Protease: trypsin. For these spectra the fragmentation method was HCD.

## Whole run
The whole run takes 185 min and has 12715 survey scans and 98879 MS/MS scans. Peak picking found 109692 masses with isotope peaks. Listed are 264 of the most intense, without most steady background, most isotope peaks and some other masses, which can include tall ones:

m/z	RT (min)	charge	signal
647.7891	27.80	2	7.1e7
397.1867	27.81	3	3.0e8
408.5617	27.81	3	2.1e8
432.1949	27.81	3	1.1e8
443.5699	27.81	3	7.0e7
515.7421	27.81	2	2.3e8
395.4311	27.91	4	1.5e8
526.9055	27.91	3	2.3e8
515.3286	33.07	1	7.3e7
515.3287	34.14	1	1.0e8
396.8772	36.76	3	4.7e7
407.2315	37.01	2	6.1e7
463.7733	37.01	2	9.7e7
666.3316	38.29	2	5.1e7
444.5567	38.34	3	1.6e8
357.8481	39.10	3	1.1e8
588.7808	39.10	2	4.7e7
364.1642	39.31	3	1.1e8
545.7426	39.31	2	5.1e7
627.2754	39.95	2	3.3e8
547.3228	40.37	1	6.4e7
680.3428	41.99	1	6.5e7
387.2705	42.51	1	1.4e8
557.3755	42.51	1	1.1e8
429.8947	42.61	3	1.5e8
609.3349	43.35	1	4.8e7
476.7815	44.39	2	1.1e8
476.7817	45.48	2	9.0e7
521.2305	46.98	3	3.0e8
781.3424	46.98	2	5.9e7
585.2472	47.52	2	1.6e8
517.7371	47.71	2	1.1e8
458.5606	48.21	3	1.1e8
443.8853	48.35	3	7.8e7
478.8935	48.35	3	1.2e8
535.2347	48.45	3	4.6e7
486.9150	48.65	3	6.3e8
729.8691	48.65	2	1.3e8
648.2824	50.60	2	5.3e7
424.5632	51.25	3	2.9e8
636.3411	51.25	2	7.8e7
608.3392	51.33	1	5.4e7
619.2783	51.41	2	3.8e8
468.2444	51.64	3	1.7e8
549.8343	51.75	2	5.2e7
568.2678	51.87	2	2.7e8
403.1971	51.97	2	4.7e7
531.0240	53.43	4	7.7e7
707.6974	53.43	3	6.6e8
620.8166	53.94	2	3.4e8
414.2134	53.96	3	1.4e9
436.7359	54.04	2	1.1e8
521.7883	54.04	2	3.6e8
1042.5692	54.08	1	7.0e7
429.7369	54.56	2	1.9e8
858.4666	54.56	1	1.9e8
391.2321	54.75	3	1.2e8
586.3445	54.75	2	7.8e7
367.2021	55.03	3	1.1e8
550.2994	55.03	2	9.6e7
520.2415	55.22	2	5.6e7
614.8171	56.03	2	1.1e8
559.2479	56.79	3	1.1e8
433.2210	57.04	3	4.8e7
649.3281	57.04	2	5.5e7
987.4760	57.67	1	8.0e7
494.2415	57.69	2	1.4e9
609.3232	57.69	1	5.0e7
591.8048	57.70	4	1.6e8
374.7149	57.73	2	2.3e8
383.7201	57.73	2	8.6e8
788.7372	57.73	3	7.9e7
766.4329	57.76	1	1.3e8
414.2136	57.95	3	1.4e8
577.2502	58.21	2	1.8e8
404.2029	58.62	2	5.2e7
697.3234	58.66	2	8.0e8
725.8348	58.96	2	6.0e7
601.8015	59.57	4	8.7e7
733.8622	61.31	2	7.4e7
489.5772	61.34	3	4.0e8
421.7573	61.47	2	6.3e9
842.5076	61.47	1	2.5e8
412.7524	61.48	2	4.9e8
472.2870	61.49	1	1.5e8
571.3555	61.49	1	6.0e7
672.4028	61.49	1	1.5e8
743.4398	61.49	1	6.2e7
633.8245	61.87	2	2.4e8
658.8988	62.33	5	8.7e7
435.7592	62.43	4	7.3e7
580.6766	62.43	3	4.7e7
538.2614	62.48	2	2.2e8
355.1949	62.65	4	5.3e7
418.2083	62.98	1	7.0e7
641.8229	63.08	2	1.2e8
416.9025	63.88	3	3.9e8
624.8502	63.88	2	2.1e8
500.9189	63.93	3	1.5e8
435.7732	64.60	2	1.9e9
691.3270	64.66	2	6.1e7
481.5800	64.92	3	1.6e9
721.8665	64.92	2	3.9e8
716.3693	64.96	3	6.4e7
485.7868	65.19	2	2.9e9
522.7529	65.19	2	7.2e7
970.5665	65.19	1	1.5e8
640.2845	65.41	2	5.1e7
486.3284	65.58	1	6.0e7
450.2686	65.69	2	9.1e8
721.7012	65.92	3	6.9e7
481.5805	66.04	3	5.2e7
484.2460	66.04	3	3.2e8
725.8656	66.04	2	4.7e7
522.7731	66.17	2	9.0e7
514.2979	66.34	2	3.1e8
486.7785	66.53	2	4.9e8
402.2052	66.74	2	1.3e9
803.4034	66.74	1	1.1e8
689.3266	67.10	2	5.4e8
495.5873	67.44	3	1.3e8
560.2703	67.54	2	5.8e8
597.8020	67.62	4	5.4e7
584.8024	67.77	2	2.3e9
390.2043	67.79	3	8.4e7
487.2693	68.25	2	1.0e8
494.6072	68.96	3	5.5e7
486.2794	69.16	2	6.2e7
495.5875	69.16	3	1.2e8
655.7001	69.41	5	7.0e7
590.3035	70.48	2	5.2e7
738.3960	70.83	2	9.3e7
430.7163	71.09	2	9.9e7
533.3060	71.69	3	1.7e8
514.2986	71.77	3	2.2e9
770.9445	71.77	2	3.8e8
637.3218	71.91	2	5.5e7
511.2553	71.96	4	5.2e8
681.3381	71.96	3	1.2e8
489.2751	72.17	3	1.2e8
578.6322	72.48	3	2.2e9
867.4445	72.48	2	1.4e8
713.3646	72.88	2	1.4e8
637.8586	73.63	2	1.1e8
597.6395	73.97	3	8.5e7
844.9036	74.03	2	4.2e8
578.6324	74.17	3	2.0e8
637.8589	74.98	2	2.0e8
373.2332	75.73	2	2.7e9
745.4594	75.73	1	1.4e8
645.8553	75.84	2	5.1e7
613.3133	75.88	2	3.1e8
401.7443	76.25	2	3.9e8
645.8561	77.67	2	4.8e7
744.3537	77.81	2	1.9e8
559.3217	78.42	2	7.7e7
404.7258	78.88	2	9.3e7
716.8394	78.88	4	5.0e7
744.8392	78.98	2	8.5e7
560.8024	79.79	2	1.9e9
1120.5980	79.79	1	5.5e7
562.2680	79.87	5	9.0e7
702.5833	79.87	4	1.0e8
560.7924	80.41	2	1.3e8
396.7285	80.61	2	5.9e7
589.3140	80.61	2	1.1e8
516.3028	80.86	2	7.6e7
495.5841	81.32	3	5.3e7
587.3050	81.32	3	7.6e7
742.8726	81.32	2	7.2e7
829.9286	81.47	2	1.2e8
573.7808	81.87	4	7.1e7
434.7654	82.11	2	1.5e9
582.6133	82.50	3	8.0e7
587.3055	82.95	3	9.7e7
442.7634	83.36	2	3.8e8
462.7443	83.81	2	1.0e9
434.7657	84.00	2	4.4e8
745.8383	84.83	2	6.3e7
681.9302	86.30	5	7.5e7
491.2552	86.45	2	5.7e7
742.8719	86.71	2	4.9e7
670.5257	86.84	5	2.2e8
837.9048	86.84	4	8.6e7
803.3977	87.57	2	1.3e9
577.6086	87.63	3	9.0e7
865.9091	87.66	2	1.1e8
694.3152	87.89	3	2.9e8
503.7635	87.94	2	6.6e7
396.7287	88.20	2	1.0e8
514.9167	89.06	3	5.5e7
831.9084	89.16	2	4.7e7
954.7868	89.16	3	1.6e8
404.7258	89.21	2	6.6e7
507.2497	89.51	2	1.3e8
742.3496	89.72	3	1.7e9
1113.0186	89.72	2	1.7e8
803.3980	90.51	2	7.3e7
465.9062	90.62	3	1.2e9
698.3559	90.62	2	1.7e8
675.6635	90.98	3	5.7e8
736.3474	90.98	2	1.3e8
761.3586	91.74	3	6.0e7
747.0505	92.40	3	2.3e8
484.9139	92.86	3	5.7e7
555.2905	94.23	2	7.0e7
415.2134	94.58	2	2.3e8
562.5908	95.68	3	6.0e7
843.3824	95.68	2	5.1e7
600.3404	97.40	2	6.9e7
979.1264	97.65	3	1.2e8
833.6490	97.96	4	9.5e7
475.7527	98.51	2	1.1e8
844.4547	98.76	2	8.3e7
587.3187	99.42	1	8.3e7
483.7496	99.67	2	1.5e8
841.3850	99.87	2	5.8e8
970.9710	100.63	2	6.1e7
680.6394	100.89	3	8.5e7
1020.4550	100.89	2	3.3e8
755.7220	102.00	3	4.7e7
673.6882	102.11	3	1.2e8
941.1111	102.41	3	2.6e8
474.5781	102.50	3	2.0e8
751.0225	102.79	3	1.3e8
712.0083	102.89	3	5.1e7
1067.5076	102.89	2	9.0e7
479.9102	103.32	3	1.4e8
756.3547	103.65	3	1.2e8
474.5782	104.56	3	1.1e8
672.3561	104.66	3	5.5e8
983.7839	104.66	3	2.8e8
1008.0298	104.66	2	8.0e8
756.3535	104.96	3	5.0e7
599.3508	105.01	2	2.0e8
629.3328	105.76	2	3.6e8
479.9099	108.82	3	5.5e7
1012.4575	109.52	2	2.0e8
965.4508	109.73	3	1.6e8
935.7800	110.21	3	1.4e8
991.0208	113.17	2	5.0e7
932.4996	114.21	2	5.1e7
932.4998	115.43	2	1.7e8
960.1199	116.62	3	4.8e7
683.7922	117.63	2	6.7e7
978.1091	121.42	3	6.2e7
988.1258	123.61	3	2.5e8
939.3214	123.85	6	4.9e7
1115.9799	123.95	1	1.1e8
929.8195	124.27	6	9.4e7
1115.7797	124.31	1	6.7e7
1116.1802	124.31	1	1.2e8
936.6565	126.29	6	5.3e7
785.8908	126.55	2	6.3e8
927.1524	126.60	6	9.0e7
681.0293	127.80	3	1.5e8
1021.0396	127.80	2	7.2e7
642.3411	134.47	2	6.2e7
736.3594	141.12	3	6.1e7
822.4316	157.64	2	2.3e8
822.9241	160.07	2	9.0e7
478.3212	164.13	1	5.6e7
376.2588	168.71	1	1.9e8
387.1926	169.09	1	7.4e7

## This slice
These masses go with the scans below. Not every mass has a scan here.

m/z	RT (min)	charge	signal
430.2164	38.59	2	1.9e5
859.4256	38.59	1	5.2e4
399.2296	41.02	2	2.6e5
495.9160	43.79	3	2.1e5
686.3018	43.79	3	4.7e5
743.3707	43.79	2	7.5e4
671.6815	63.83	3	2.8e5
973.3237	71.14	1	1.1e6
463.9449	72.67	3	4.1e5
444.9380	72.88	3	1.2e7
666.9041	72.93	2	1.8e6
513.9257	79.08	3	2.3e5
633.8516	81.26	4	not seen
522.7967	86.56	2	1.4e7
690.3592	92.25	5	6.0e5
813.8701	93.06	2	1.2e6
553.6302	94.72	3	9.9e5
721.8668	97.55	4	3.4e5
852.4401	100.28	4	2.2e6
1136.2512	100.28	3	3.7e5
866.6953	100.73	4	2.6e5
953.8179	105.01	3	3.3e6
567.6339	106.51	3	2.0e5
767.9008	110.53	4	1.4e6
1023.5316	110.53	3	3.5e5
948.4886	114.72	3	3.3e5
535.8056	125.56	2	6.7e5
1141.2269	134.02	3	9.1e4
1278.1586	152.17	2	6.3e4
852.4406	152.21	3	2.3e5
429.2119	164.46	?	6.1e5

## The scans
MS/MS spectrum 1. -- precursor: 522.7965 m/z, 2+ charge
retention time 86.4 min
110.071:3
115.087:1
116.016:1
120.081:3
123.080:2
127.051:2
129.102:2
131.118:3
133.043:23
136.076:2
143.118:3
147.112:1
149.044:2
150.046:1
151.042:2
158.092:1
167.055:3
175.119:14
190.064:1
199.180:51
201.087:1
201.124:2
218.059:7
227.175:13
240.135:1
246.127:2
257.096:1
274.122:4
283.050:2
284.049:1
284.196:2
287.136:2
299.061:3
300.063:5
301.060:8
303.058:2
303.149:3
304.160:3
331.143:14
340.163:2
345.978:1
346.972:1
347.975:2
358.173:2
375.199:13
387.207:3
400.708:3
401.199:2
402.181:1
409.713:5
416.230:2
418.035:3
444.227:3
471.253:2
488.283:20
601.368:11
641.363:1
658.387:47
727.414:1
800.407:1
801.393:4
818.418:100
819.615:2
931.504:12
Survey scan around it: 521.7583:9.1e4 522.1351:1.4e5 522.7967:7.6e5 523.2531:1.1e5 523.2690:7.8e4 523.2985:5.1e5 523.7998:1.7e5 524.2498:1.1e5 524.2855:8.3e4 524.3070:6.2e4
First choice: LLC(cam)GLLAER (99%)
Identified fragments: 133.04 is immonium C(cam), 158.09 is y1-17, 175.12 is y1, 190.06 is int(C(cam)G-28), 199.18 is a2, 201.09 is int(AE), 218.06 is int(C(cam)G), 227.18 is b2, 246.13 is int(LC(cam)-28), 274.12 is int(LC(cam)), 284.20 is int(GLL), 287.14 is y2-17, 304.16 is y2, 331.14 is int(LC(cam)G), 358.17 is y3-17, 375.20 is y3, 387.21 is b3, 400.71 is y7-18^2, 401.20 is y7-17^2, 409.71 is y7^2, 416.23 is a4, 444.23 is b4, 471.25 is y4-17, 488.28 is y4, 601.37 is y5, 641.36 is y6-17, 658.39 is y6, 800.41 is y7-18, 801.39 is y7-17, 818.42 is y7, 931.50 is y8

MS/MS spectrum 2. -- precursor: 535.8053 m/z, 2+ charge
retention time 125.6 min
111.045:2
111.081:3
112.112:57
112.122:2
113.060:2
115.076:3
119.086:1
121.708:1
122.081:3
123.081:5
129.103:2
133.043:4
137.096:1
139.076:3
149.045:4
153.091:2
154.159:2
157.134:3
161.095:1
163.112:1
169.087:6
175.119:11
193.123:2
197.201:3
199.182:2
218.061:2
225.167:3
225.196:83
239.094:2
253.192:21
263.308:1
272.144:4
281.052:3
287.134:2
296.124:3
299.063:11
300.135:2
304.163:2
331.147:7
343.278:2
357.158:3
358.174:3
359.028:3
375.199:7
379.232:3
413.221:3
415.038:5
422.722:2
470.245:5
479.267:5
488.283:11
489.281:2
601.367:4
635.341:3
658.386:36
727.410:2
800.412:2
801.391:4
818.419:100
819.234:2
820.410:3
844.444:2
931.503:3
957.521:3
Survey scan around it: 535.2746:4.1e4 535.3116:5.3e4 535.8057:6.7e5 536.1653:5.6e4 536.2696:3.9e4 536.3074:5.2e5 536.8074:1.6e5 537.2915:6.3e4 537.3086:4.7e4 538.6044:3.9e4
Against scan 1, the neutral mass is about 26.02 Da heavier. Recurring here: scan 1's y1, y2, y3, y4, y5, y6, y7 and y8. Moved by the same mass: that scan's b2 to 253.19, b3 to 413.22, b4 to 470.25.
First choice: (+26)-LLC(cam)GLLAER (80%)
Identified fragments: 112.11 is a1, 133.04 is immonium C(cam), 175.12 is y1, 218.06 is int(C(cam)G), 225.20 is a2, 253.19 is b2, 287.13 is y2-17, 304.16 is y2, 358.17 is y3-17, 375.20 is y3, 413.22 is b3, 470.25 is b4, 488.28 is y4, 601.37 is y5, 658.39 is y6, 800.41 is y7-18, 801.39 is y7-17, 818.42 is y7, 931.50 is y8

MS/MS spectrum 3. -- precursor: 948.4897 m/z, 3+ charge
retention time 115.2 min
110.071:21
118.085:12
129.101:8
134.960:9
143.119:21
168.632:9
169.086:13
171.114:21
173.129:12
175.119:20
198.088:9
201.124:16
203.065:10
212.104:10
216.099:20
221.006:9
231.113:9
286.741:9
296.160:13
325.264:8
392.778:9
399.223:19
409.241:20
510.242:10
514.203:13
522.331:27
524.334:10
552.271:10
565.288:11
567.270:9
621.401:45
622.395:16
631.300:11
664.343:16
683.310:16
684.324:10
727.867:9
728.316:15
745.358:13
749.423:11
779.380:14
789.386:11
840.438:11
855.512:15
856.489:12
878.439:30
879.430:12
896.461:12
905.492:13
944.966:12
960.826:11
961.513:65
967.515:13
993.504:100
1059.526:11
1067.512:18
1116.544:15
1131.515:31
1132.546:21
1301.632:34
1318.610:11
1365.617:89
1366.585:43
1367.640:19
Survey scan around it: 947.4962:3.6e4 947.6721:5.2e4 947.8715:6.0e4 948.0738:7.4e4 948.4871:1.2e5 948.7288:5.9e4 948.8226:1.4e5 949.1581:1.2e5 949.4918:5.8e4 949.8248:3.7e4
First choice: GIIDLTNMPPTILVPHPGGTSTPPM(ox)DR (90%)
Identified fragments: 110.07 is immonium H, 143.12 is a2, 171.11 is b2, 175.12 is y1, 198.09 is int(GGT-18), 212.10 is int(PGG), 216.10 is int(GGT), 296.16 is int(PPT), 399.22 is b4, 409.24 is int(PPTI), 522.33 is int(PPTIL), 683.31 is y13^2, 789.39 is y15^2, 840.44 is b8-18, 896.46 is y17^2, 905.49 is b17^2, 944.97 is y18^2, 961.51 is y19-64^2, 993.50 is y19^2, 1067.51 is y11-64, 1131.52 is y11, 1365.62 is y13

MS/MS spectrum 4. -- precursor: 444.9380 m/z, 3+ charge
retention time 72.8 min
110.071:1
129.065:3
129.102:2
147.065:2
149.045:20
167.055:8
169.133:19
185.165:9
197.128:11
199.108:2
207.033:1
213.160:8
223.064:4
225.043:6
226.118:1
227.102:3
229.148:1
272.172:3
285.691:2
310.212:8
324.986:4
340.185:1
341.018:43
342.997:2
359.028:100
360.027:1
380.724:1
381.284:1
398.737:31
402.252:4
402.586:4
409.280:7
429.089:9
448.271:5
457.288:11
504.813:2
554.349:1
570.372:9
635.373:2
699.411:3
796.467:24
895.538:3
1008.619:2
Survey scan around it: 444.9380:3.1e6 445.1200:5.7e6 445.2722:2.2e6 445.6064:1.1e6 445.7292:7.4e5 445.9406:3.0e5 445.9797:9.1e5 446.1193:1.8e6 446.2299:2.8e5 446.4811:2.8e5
First choice: GAPVIVPELGKPR (99%)
Identified fragments: 129.07 is b2, 226.12 is b3, 229.15 is y4^2, 272.17 is y2, 285.69 is y5^2, 310.21 is int(PVI), 340.19 is int(PEL), 398.74 is y7^2, 402.25 is y11^3, 402.59 is y11^3 iso1, 409.28 is int(PVIV), 448.27 is y8^2, 457.29 is y4, 504.81 is y9^2, 554.35 is y10^2, 570.37 is y5, 635.37 is int(PVIVPE), 699.41 is y6, 796.47 is y7, 895.54 is y8, 1008.62 is y9

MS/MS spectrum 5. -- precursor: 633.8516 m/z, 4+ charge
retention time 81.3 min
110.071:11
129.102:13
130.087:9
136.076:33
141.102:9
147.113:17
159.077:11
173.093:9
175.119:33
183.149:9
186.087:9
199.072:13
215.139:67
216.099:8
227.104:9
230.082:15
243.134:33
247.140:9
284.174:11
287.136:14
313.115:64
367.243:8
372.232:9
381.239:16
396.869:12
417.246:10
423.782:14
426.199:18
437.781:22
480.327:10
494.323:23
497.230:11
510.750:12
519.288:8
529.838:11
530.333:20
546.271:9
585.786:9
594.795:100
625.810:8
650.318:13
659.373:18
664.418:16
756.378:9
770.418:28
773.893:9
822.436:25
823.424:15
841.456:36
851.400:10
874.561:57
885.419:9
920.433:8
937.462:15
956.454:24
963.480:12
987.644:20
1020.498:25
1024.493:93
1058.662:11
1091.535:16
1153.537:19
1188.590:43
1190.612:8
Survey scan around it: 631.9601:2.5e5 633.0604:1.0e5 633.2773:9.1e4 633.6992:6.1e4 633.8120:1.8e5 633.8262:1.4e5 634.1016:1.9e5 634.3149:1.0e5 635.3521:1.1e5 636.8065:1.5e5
First choice: PLLRPSPLLATGQPAGSEDLTKDR (99%)
Identified fragments: 175.12 is y1, 183.15 is a2, 216.10 is int(AGS), 287.14 is int(TGQ), 372.23 is b7-18^2, 381.24 is b7^2, 396.87 is y11^3, 437.78 is b8^2, 480.33 is b4, 494.32 is b9^2, 510.75 is y9^2, 519.29 is y4, 529.84 is b10^2, 546.27 is y10^2, 585.79 is y11-18^2, 594.80 is y11^2, 650.32 is y12-17^2, 664.42 is b6, 874.56 is b8, 963.48 is y8, 987.64 is b9, 1020.50 is y9, 1058.66 is b10, 1091.54 is y10, 1188.59 is y11

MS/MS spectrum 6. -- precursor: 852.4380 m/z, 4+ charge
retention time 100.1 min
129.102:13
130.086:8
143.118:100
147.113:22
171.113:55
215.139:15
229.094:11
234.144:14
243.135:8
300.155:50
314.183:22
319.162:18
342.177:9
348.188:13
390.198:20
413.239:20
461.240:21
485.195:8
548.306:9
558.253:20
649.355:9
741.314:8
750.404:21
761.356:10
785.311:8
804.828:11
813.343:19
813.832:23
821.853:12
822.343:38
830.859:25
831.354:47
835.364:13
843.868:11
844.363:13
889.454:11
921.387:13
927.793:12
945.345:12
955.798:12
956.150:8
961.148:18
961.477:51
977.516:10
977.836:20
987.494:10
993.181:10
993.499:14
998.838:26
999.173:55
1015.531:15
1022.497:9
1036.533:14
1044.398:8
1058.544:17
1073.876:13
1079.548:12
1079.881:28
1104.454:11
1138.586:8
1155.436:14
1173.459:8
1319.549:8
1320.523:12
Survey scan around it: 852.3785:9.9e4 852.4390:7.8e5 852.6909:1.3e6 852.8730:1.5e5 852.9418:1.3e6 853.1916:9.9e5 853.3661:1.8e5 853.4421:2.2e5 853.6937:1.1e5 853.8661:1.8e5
First choice: GIEILTDM(ox)SRPVELSDRETLLNSATTSLNSK (90%)
Identified fragments: 129.10 is y1-18, 130.09 is y1-17, 143.12 is a2, 147.11 is y1, 171.11 is b2, 234.14 is y2, 300.16 is b3, 348.19 is y3, 413.24 is b4, 548.31 is y5, 649.36 is y6, 750.40 is y7, 961.15 is y26^3, 961.48 is y26^3 iso1, 998.84 is y27^3, 999.17 is y27^3 iso1, 1036.53 is y28^3, 1058.54 is b29^3, 1079.55 is y29^3, 1079.88 is y29^3 iso1

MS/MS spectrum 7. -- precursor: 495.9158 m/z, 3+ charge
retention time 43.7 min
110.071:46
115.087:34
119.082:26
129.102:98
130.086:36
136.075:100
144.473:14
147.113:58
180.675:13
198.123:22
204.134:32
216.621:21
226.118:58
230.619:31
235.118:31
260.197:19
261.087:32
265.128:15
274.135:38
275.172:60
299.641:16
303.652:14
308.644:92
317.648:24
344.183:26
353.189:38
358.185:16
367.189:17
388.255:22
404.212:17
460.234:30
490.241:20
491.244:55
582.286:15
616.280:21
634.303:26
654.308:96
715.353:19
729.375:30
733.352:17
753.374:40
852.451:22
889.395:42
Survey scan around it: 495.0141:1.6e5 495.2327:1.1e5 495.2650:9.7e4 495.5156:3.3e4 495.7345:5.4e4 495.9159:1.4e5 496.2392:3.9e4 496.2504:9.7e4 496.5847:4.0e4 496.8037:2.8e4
First choice: PQPHSSVVYSEAGK (99%)
Identified fragments: 110.07 is immonium H, 129.10 is y1-18, 130.09 is y1-17, 136.08 is immonium Y, 147.11 is y1, 198.12 is a2, 204.13 is y2, 226.12 is b2, 230.62 is b4^2, 235.12 is int(PH), 265.13 is b5-18^2, 274.14 is b5^2, 275.17 is y3, 308.64 is b6-18^2, 317.65 is b6^2, 358.19 is b7-18^2, 367.19 is b7^2, 404.21 is y4, 460.23 is b4, 490.24 is precursor-17^3, 491.24 is y5, 582.29 is y11^2, 616.28 is b6-18, 634.30 is b6, 654.31 is y6, 715.35 is b7-18, 733.35 is b7, 753.37 is y7, 852.45 is y8

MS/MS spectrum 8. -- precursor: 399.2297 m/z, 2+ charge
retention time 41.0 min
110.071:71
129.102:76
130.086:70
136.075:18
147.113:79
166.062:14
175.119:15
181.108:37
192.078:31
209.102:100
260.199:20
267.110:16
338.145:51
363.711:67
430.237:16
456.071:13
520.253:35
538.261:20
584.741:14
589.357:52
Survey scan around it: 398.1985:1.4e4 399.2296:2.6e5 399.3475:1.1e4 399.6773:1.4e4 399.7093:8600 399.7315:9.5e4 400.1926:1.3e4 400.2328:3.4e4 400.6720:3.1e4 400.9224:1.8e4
First choice: AHEISLK (98%)
Identified fragments: 110.07 is immonium H, 129.10 is y1-18, 130.09 is y1-17, 147.11 is y1, 181.11 is a2, 209.10 is b2, 260.20 is y2, 267.11 is int(HE), 338.15 is b3, 363.71 is y6^2, 520.25 is b5-18, 538.26 is b5, 589.36 is y5

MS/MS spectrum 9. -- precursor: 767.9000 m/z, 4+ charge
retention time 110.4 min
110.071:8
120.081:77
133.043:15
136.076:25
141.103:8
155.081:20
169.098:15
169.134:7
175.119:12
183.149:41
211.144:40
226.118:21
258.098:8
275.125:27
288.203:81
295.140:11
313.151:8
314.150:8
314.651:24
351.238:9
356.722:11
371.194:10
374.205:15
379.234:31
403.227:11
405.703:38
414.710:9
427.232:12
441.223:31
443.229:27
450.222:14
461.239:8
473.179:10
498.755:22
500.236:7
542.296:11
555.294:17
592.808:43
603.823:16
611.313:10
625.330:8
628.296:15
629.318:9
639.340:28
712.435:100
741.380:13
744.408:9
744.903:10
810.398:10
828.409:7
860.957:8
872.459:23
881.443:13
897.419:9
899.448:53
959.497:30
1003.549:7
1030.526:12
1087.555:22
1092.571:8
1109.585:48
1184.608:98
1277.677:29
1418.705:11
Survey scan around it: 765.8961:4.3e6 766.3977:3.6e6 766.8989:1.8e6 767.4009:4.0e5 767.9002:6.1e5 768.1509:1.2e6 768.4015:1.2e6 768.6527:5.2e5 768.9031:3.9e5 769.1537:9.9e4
First choice: HHPQQLSAPLPAPLYSFPGASC(cam)PVLDLR (99%)
Identified fragments: 110.07 is immonium H, 120.08 is immonium F, 133.04 is immonium C(cam), 136.08 is immonium Y, 141.10 is int(AP-28), 155.08 is int(PG), 169.10 is int(AP), 175.12 is y1, 183.15 is int(PL-28), 211.14 is int(PL), 226.12 is int(PQ), 275.13 is b2, 288.20 is y2, 313.15 is int(PGAS), 314.65 is b5^2, 356.72 is y6^2, 371.19 is b6^2, 374.21 is int(PLY), 379.23 is int(APLP), 403.23 is y3, 405.70 is b7-18^2, 414.71 is b7^2, 441.22 is b8-18^2, 450.22 is b8^2, 461.24 is int(PLYS), 473.18 is int(PGASC(cam)), 498.76 is b9^2, 500.24 is b4, 542.30 is int(PAPLY), 555.29 is b10^2, 592.81 is y11^2, 603.82 is b11^2, 625.33 is int(PQQLSA), 628.30 is b5, 639.34 is b12^2, 712.44 is y6, 741.38 is b6, 744.41 is b14^2, 744.90 is b14^2 iso1, 810.40 is b7-18, 828.41 is b7, 872.46 is y7, 881.44 is b8-18, 899.45 is b8, 959.50 is y8, 1030.53 is y9, 1087.56 is y10, 1109.59 is b10, 1184.61 is y11, 1277.68 is b12, 1418.71 is y13

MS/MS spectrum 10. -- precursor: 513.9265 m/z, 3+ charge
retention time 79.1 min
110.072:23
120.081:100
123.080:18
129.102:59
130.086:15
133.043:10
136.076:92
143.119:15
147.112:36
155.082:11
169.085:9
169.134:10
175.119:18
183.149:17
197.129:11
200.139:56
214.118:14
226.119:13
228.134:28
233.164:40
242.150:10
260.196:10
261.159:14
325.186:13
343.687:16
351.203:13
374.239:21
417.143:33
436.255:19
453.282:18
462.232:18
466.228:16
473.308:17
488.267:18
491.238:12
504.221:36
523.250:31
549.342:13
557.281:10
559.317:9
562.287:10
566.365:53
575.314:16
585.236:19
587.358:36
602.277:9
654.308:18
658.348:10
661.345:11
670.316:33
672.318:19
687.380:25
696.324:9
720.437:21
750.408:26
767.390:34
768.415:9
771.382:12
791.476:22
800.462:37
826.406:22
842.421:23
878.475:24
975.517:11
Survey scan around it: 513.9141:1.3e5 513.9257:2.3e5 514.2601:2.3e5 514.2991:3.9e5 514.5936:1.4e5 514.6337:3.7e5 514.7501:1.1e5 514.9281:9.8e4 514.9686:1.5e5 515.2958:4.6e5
First choice: KSQC(cam)PIGVFGN(deam)GFK (99%)
Identified fragments: 120.08 is immonium F, 129.10 is y1-18, 130.09 is y1-17, 133.04 is immonium C(cam), 147.11 is y1, 351.20 is y3, 466.23 is y4, 504.22 is b4, 523.25 is y5, 654.31 is y12-17^2, 670.32 is y6, 771.38 is b7, 826.41 is y8

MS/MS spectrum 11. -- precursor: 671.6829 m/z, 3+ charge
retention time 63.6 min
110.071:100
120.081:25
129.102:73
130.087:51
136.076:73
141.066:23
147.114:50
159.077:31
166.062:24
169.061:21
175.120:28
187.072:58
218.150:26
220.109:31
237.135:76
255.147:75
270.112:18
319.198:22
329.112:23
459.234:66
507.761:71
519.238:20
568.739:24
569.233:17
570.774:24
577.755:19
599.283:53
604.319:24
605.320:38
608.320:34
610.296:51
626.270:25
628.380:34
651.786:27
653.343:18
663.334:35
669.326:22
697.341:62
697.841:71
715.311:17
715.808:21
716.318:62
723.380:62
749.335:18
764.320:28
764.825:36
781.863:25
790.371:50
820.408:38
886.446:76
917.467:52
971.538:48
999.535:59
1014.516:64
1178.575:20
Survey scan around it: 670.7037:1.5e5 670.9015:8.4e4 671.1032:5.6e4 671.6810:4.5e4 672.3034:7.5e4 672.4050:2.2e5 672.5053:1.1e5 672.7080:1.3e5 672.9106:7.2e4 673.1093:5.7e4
First choice: (cam)-RPPSDLYLPPPDHGAPAR (35%)
Identified fragments: 110.07 is immonium H, 136.08 is immonium Y, 175.12 is y1, 459.23 is y9^2, 507.76 is y10^2, 610.30 is b5, 723.38 is b6, 820.41 is y8, 886.45 is b7, 917.47 is y9, 971.54 is a8, 999.54 is b8, 1014.52 is y10

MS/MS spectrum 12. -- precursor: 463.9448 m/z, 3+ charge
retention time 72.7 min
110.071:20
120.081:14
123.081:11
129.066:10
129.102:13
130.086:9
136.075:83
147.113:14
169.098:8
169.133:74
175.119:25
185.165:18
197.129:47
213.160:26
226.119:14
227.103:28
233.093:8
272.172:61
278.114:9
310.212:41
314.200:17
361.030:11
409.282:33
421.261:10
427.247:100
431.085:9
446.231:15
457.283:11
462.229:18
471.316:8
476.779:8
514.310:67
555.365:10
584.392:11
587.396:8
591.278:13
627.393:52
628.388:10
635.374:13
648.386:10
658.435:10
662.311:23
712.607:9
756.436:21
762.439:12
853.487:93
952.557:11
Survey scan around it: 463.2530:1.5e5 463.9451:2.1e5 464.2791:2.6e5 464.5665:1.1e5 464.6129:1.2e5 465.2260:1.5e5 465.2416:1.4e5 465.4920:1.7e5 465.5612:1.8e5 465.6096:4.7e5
Relative to scan 4, the neutral mass is about 57.02 Da heavier. The peaks in common include that scan's b2, b3 and y2. Moved by the same mass, divided by the ion's charge: that scan's y4 to 514.31, y5 to 627.39, y5^2 to 314.20, y6 to 756.44, y7 to 853.49.
First choice: GAPVIVPELGK(cam)PR (90%)
Identified fragments: 129.07 is b2, 169.10 is int(AP), 169.13 is int(PV-28), 175.12 is y1, 185.17 is int(VI-28), 197.13 is int(PV), 213.16 is int(VI), 226.12 is b3, 227.10 is int(PE), 272.17 is y2, 310.21 is int(PVI), 314.20 is y5^2, 409.28 is int(PVIV), 421.26 is y11^3, 427.25 is y7^2, 457.28 is y3, 476.78 is y8^2, 514.31 is y4, 627.39 is y5, 635.37 is int(PVIVPE), 756.44 is y6, 853.49 is y7, 952.56 is y8

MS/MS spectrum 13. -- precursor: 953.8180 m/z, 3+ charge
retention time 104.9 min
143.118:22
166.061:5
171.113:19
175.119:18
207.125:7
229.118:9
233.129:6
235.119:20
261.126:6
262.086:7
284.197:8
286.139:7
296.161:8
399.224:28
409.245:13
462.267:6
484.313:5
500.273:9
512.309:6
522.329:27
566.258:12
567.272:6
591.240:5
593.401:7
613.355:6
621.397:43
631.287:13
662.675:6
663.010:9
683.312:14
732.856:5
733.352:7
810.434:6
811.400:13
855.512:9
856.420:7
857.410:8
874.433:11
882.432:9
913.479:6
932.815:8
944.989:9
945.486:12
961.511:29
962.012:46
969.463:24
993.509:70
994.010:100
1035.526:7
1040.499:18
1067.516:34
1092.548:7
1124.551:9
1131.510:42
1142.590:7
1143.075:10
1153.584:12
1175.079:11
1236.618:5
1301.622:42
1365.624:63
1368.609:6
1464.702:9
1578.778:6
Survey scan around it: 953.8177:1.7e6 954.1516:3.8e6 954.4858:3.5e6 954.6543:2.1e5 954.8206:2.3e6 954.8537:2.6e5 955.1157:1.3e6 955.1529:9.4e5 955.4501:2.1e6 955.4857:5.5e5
Against scan 3, this peptide measures about 15.98 Da heavier. The peaks in common include scan 3's b2, b4, y1, y11, y13, y13^2 and y19^2.
First choice: GIIDLTNM(ox)PPTILVPHPGGTSTPPM(ox)DR (99%)
Identified fragments: 143.12 is a2, 171.11 is b2, 175.12 is y1, 207.13 is int(PH-28), 229.12 is int(ID), 235.12 is int(PH), 262.09 is int(NM(ox)), 284.20 is b3, 286.14 is int(STP), 296.16 is int(PPT), 399.22 is b4, 409.25 is int(PPTI), 484.31 is a5, 512.31 is b5, 522.33 is int(PPTIL), 566.26 is y11^2, 613.36 is b6, 621.40 is int(PPTILV), 631.29 is y5, 683.31 is y13^2, 732.86 is y14^2, 733.35 is y14^2 iso1, 810.43 is b8-64, 856.42 is b8-18, 857.41 is b8-17, 874.43 is b8, 944.99 is y18^2, 945.49 is y18^2 iso1, 961.51 is b19-18^2, 962.01 is b19-17^2, 993.51 is y19^2, 994.01 is y19^2 iso1, 1067.52 is y11-64, 1131.51 is y11, 1301.62 is y13-64, 1365.62 is y13, 1464.70 is y14

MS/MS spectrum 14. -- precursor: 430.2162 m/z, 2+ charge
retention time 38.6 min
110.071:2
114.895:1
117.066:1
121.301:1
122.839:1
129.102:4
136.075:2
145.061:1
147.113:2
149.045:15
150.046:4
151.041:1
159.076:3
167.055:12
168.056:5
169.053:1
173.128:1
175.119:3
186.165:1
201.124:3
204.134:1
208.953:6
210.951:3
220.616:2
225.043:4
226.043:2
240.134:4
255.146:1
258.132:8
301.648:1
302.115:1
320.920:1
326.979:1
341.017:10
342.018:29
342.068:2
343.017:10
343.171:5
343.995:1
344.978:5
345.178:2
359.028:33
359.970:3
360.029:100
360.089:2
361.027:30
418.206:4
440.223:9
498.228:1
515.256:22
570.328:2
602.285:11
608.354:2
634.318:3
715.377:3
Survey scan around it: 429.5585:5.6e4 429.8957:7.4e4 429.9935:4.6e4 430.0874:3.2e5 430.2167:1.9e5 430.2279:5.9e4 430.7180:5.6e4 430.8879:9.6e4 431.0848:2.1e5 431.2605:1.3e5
First choice: GSLSPGGER (99%)
Identified fragments: 117.07 is a2, 145.06 is b2, 175.12 is y1, 240.13 is b3-18, 258.13 is y5^2, 301.65 is y6^2, 343.17 is y3-18, 345.18 is b4, 418.21 is y4, 498.23 is y5-17, 515.26 is y5, 602.29 is y6, 715.38 is y7

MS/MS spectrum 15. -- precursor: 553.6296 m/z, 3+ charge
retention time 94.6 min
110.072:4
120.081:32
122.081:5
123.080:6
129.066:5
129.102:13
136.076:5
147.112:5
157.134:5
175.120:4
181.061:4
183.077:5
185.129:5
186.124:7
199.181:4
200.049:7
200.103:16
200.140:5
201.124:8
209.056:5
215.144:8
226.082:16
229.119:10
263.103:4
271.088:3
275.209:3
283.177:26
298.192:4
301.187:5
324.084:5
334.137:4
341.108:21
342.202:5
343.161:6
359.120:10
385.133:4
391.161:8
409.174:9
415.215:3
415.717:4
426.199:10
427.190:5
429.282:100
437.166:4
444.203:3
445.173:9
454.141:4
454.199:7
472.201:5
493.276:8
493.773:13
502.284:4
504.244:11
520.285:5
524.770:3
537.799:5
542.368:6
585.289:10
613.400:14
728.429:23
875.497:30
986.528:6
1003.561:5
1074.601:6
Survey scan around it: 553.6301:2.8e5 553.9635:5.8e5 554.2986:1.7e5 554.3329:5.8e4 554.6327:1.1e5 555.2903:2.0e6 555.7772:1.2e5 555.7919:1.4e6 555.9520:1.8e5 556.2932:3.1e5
First choice: ENDLLAQFDAIPGKK (99%)
Identified fragments: 120.08 is immonium F, 129.10 is y1-18, 147.11 is y1, 157.13 is int(LA-28), 185.13 is int(LA), 186.12 is int(GK), 200.10 is int(AQ), 201.12 is int(DL-28), 215.14 is y4^2, 226.08 is b2-18, 229.12 is int(DL), 263.10 is int(FD), 275.21 is y2, 283.18 is int(PGK), 334.14 is int(FDA), 341.11 is b3-18, 342.20 is int(DLL), 343.16 is int(NDL), 359.12 is b3, 391.16 is int(QFD), 429.28 is y4, 454.20 is b4-18, 472.20 is b4, 493.28 is y9-18^2, 493.77 is y9-17^2, 502.28 is y9^2, 537.80 is y10^2, 542.37 is y5, 585.29 is b5, 613.40 is y6, 728.43 is y7, 875.50 is y8, 986.53 is y9-17, 1003.56 is y9, 1074.60 is y10

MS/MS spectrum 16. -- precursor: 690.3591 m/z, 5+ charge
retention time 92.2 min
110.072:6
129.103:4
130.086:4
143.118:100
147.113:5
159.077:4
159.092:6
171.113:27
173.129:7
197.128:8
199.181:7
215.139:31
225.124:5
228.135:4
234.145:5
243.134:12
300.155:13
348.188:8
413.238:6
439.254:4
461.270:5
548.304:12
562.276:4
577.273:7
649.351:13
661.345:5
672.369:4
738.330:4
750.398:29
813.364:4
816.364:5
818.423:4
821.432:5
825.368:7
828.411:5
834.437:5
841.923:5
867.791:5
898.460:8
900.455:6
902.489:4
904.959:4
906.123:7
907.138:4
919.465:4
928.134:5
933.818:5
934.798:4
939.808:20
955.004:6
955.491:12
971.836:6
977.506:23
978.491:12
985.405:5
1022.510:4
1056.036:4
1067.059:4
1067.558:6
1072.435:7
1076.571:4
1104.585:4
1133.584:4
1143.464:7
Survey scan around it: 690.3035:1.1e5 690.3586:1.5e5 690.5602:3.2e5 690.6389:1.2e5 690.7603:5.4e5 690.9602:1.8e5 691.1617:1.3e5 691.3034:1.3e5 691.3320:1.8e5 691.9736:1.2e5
First choice: not identified

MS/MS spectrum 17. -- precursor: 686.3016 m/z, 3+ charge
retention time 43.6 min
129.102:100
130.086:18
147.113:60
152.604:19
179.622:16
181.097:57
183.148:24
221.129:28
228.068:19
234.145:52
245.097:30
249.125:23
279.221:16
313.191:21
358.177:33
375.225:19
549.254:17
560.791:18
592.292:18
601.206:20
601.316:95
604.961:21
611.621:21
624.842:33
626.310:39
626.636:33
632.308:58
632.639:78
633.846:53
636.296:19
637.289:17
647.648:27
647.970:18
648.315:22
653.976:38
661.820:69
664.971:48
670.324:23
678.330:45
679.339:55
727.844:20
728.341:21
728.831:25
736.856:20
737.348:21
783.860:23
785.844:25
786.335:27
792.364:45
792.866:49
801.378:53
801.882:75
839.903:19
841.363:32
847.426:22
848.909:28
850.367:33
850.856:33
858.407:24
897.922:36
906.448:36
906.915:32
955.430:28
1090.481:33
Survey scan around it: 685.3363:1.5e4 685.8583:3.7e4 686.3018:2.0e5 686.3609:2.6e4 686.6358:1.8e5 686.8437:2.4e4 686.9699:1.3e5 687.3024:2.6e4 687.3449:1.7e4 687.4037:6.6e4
First choice: M(ox)PIEDSS(ph)PEKGREEAASK (75%) or M(ox)PIEDS(ph)SPEKGREEAASK (25%)
Identified fragments (first sequence): 129.10 is y1-18, 130.09 is y1-17, 147.11 is y1, 181.10 is b2-64, 234.15 is y2, 245.10 is b2, 358.18 is b3, 601.32 is y11^2, 637.29 is y17^3, 664.97 is precursor-64^3, 679.34 is y13-98^2, 727.84 is b13-98^2, 728.34 is y13^2, 736.86 is y14-98^2, 785.84 is y14^2, 792.36 is b14-98^2, 792.87 is b14-98^2 iso1, 801.38 is y15-98^2, 801.88 is y15-98^2 iso1, 841.36 is y15-18^2, 847.43 is y8, 850.37 is y15^2, 906.45 is y17-98^2, 906.92 is y16^2, 955.43 is y17^2

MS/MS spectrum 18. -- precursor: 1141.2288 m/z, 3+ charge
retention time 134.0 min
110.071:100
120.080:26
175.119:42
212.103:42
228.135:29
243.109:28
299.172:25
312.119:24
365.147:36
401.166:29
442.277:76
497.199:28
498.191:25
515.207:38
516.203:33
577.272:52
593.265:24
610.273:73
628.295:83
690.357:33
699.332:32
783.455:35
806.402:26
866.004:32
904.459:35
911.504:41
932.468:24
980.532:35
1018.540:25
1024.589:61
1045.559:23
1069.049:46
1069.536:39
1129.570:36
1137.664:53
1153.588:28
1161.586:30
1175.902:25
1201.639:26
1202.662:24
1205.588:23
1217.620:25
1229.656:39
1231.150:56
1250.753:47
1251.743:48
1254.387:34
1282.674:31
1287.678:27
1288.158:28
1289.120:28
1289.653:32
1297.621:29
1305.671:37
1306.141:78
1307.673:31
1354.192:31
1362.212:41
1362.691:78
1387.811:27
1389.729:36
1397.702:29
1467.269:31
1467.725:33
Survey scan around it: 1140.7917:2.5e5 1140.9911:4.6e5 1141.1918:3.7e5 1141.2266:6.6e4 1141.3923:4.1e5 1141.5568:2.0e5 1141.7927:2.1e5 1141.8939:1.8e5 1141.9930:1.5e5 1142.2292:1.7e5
First choice: (ac)-ETGANLAIC(cam)QWGFDDEANHLLLQNNLPAVR (40%)
Identified fragments: 110.07 is immonium H, 120.08 is immonium F, 175.12 is y1, 243.11 is int(GAN), 299.17 is int(ANL), 312.12 is b3-18, 401.17 is b4, 442.28 is y4, 497.20 is b5-18, 498.19 is b5-17, 515.21 is b5, 610.27 is b6-18, 628.30 is b6, 699.33 is b7, 783.46 is y7, 911.50 is y8, 1024.59 is y9, 1137.66 is y10, 1161.59 is y20^2, 1250.75 is y11, 1387.81 is y12, 1397.70 is y24^2

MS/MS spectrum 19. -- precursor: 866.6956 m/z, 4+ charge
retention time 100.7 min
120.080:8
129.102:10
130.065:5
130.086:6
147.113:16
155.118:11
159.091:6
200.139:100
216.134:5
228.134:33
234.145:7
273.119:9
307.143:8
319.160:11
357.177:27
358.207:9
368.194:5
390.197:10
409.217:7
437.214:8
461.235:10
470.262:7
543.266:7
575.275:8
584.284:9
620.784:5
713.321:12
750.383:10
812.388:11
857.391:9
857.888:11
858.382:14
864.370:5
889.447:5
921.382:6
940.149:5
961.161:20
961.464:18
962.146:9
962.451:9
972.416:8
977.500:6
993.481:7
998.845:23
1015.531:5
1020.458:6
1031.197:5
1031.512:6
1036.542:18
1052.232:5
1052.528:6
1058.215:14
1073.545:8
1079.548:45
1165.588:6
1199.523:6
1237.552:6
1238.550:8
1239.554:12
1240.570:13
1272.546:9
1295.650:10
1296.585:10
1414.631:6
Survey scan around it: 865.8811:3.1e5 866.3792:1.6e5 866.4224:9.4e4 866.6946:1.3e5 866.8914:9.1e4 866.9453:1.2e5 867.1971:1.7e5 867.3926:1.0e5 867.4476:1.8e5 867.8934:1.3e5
First choice: (cam)-GIEILTDM(ox)SRPVELSDRETLLNSATTSLNSK (35%)
Identified fragments: 129.10 is y1-18, 130.09 is y1-17, 147.11 is y1, 200.14 is a2, 216.13 is y2-18, 228.13 is b2, 234.15 is y2, 273.12 is int(NSA), 357.18 is b3, 470.26 is b4, 961.16 is y26^3, 998.85 is y27^3, 1031.51 is y19-17^2, 1036.54 is y28^3, 1079.55 is y29^3

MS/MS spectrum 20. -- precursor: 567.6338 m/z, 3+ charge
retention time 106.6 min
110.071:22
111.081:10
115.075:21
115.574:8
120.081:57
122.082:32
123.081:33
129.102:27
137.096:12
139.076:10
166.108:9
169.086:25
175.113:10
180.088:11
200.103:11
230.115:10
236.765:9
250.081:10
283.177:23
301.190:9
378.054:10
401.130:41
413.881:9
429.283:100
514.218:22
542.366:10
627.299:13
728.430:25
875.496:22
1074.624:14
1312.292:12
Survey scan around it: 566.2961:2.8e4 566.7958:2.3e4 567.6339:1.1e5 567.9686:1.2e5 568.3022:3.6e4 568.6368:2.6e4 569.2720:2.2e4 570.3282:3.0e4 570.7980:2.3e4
Against scan 15, the neutral mass is about 42.01 Da heavier. The peaks in common include that scan's y4, y5, y7 and y8. Moved by the same mass: that scan's b3 to 401.13, b4 to 514.22, b5 to 627.30.
First choice: (ac)-ENDLLAQFDAIPGKK (90%)
Identified fragments: 120.08 is immonium F, 129.10 is y1-18, 200.10 is int(AQ), 283.18 is int(PGK), 401.13 is b3, 429.28 is y4, 514.22 is b4, 542.37 is y5, 627.30 is b5, 728.43 is y7, 875.50 is y8

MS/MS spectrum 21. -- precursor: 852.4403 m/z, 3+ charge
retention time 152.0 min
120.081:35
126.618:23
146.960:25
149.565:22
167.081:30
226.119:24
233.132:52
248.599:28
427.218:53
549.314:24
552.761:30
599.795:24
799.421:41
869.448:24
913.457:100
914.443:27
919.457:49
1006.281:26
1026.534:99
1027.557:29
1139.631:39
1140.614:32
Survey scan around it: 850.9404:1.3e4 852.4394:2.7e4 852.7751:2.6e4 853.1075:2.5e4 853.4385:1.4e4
First choice: M(ox)IITEDSLPSLEAILNYSIFNR (90%)
Identified fragments: 120.08 is immonium F, 233.13 is a2, 549.31 is y4, 799.42 is y6, 913.46 is y7, 919.46 is b8, 1026.53 is y8, 1139.63 is y9

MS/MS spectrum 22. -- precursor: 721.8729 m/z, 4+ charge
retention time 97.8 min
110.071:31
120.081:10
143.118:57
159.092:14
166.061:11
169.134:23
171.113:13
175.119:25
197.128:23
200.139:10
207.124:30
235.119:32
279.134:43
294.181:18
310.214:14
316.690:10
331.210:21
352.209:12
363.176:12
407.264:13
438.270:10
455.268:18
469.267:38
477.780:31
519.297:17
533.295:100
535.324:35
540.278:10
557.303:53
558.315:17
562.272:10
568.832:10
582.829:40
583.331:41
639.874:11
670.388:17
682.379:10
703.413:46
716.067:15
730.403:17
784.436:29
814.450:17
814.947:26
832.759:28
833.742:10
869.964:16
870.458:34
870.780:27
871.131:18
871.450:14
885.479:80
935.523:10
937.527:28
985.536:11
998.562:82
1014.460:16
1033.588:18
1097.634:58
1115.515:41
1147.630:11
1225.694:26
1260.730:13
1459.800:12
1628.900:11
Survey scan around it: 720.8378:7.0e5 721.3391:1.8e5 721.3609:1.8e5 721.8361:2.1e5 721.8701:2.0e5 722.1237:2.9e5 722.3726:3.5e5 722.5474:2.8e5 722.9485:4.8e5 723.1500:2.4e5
First choice: no confident match

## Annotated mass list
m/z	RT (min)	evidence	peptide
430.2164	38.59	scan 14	GSLSPGGER
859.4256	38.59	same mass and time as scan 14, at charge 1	GSLSPGGER
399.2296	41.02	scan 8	AHEISLK
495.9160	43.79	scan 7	PQPHSSVVYSEAGK
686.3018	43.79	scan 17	M(ox)PIEDSS(ph)PEKGREEAASK (site uncertain)
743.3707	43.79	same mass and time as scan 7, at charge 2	PQPHSSVVYSEAGK
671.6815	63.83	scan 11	(cam)-RPPSDLYLPPPDHGAPAR (only a guess)
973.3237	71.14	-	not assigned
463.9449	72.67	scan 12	GAPVIVPELGK(cam)PR
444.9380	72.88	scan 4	GAPVIVPELGKPR
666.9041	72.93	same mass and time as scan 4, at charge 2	GAPVIVPELGKPR
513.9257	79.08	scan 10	KSQC(cam)PIGVFGN(deam)GFK
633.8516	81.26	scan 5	PLLRPSPLLATGQPAGSEDLTKDR
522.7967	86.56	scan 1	LLC(cam)GLLAER
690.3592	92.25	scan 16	not assigned
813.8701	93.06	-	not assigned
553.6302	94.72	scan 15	ENDLLAQFDAIPGKK
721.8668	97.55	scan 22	not assigned
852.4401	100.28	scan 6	GIEILTDM(ox)SRPVELSDRETLLNSATTSLNSK
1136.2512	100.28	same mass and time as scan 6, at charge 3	GIEILTDM(ox)SRPVELSDRETLLNSATTSLNSK
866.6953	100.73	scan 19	(cam)-GIEILTDM(ox)SRPVELSDRETLLNSATTSLNSK (only a guess)
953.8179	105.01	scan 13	GIIDLTNM(ox)PPTILVPHPGGTSTPPM(ox)DR
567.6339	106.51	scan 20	(ac)-ENDLLAQFDAIPGKK
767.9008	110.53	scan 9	HHPQQLSAPLPAPLYSFPGASC(cam)PVLDLR
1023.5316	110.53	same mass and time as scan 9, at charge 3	HHPQQLSAPLPAPLYSFPGASC(cam)PVLDLR
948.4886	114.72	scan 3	GIIDLTNMPPTILVPHPGGTSTPPM(ox)DR
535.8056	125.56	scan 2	(+26)-LLC(cam)GLLAER (uncertain)
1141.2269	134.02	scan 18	(ac)-ETGANLAIC(cam)QWGFDDEANHLLLQNNLPAVR (only a guess)
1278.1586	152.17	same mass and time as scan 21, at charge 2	M(ox)IITEDSLPSLEAILNYSIFNR
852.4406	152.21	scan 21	M(ox)IITEDSLPSLEAILNYSIFNR
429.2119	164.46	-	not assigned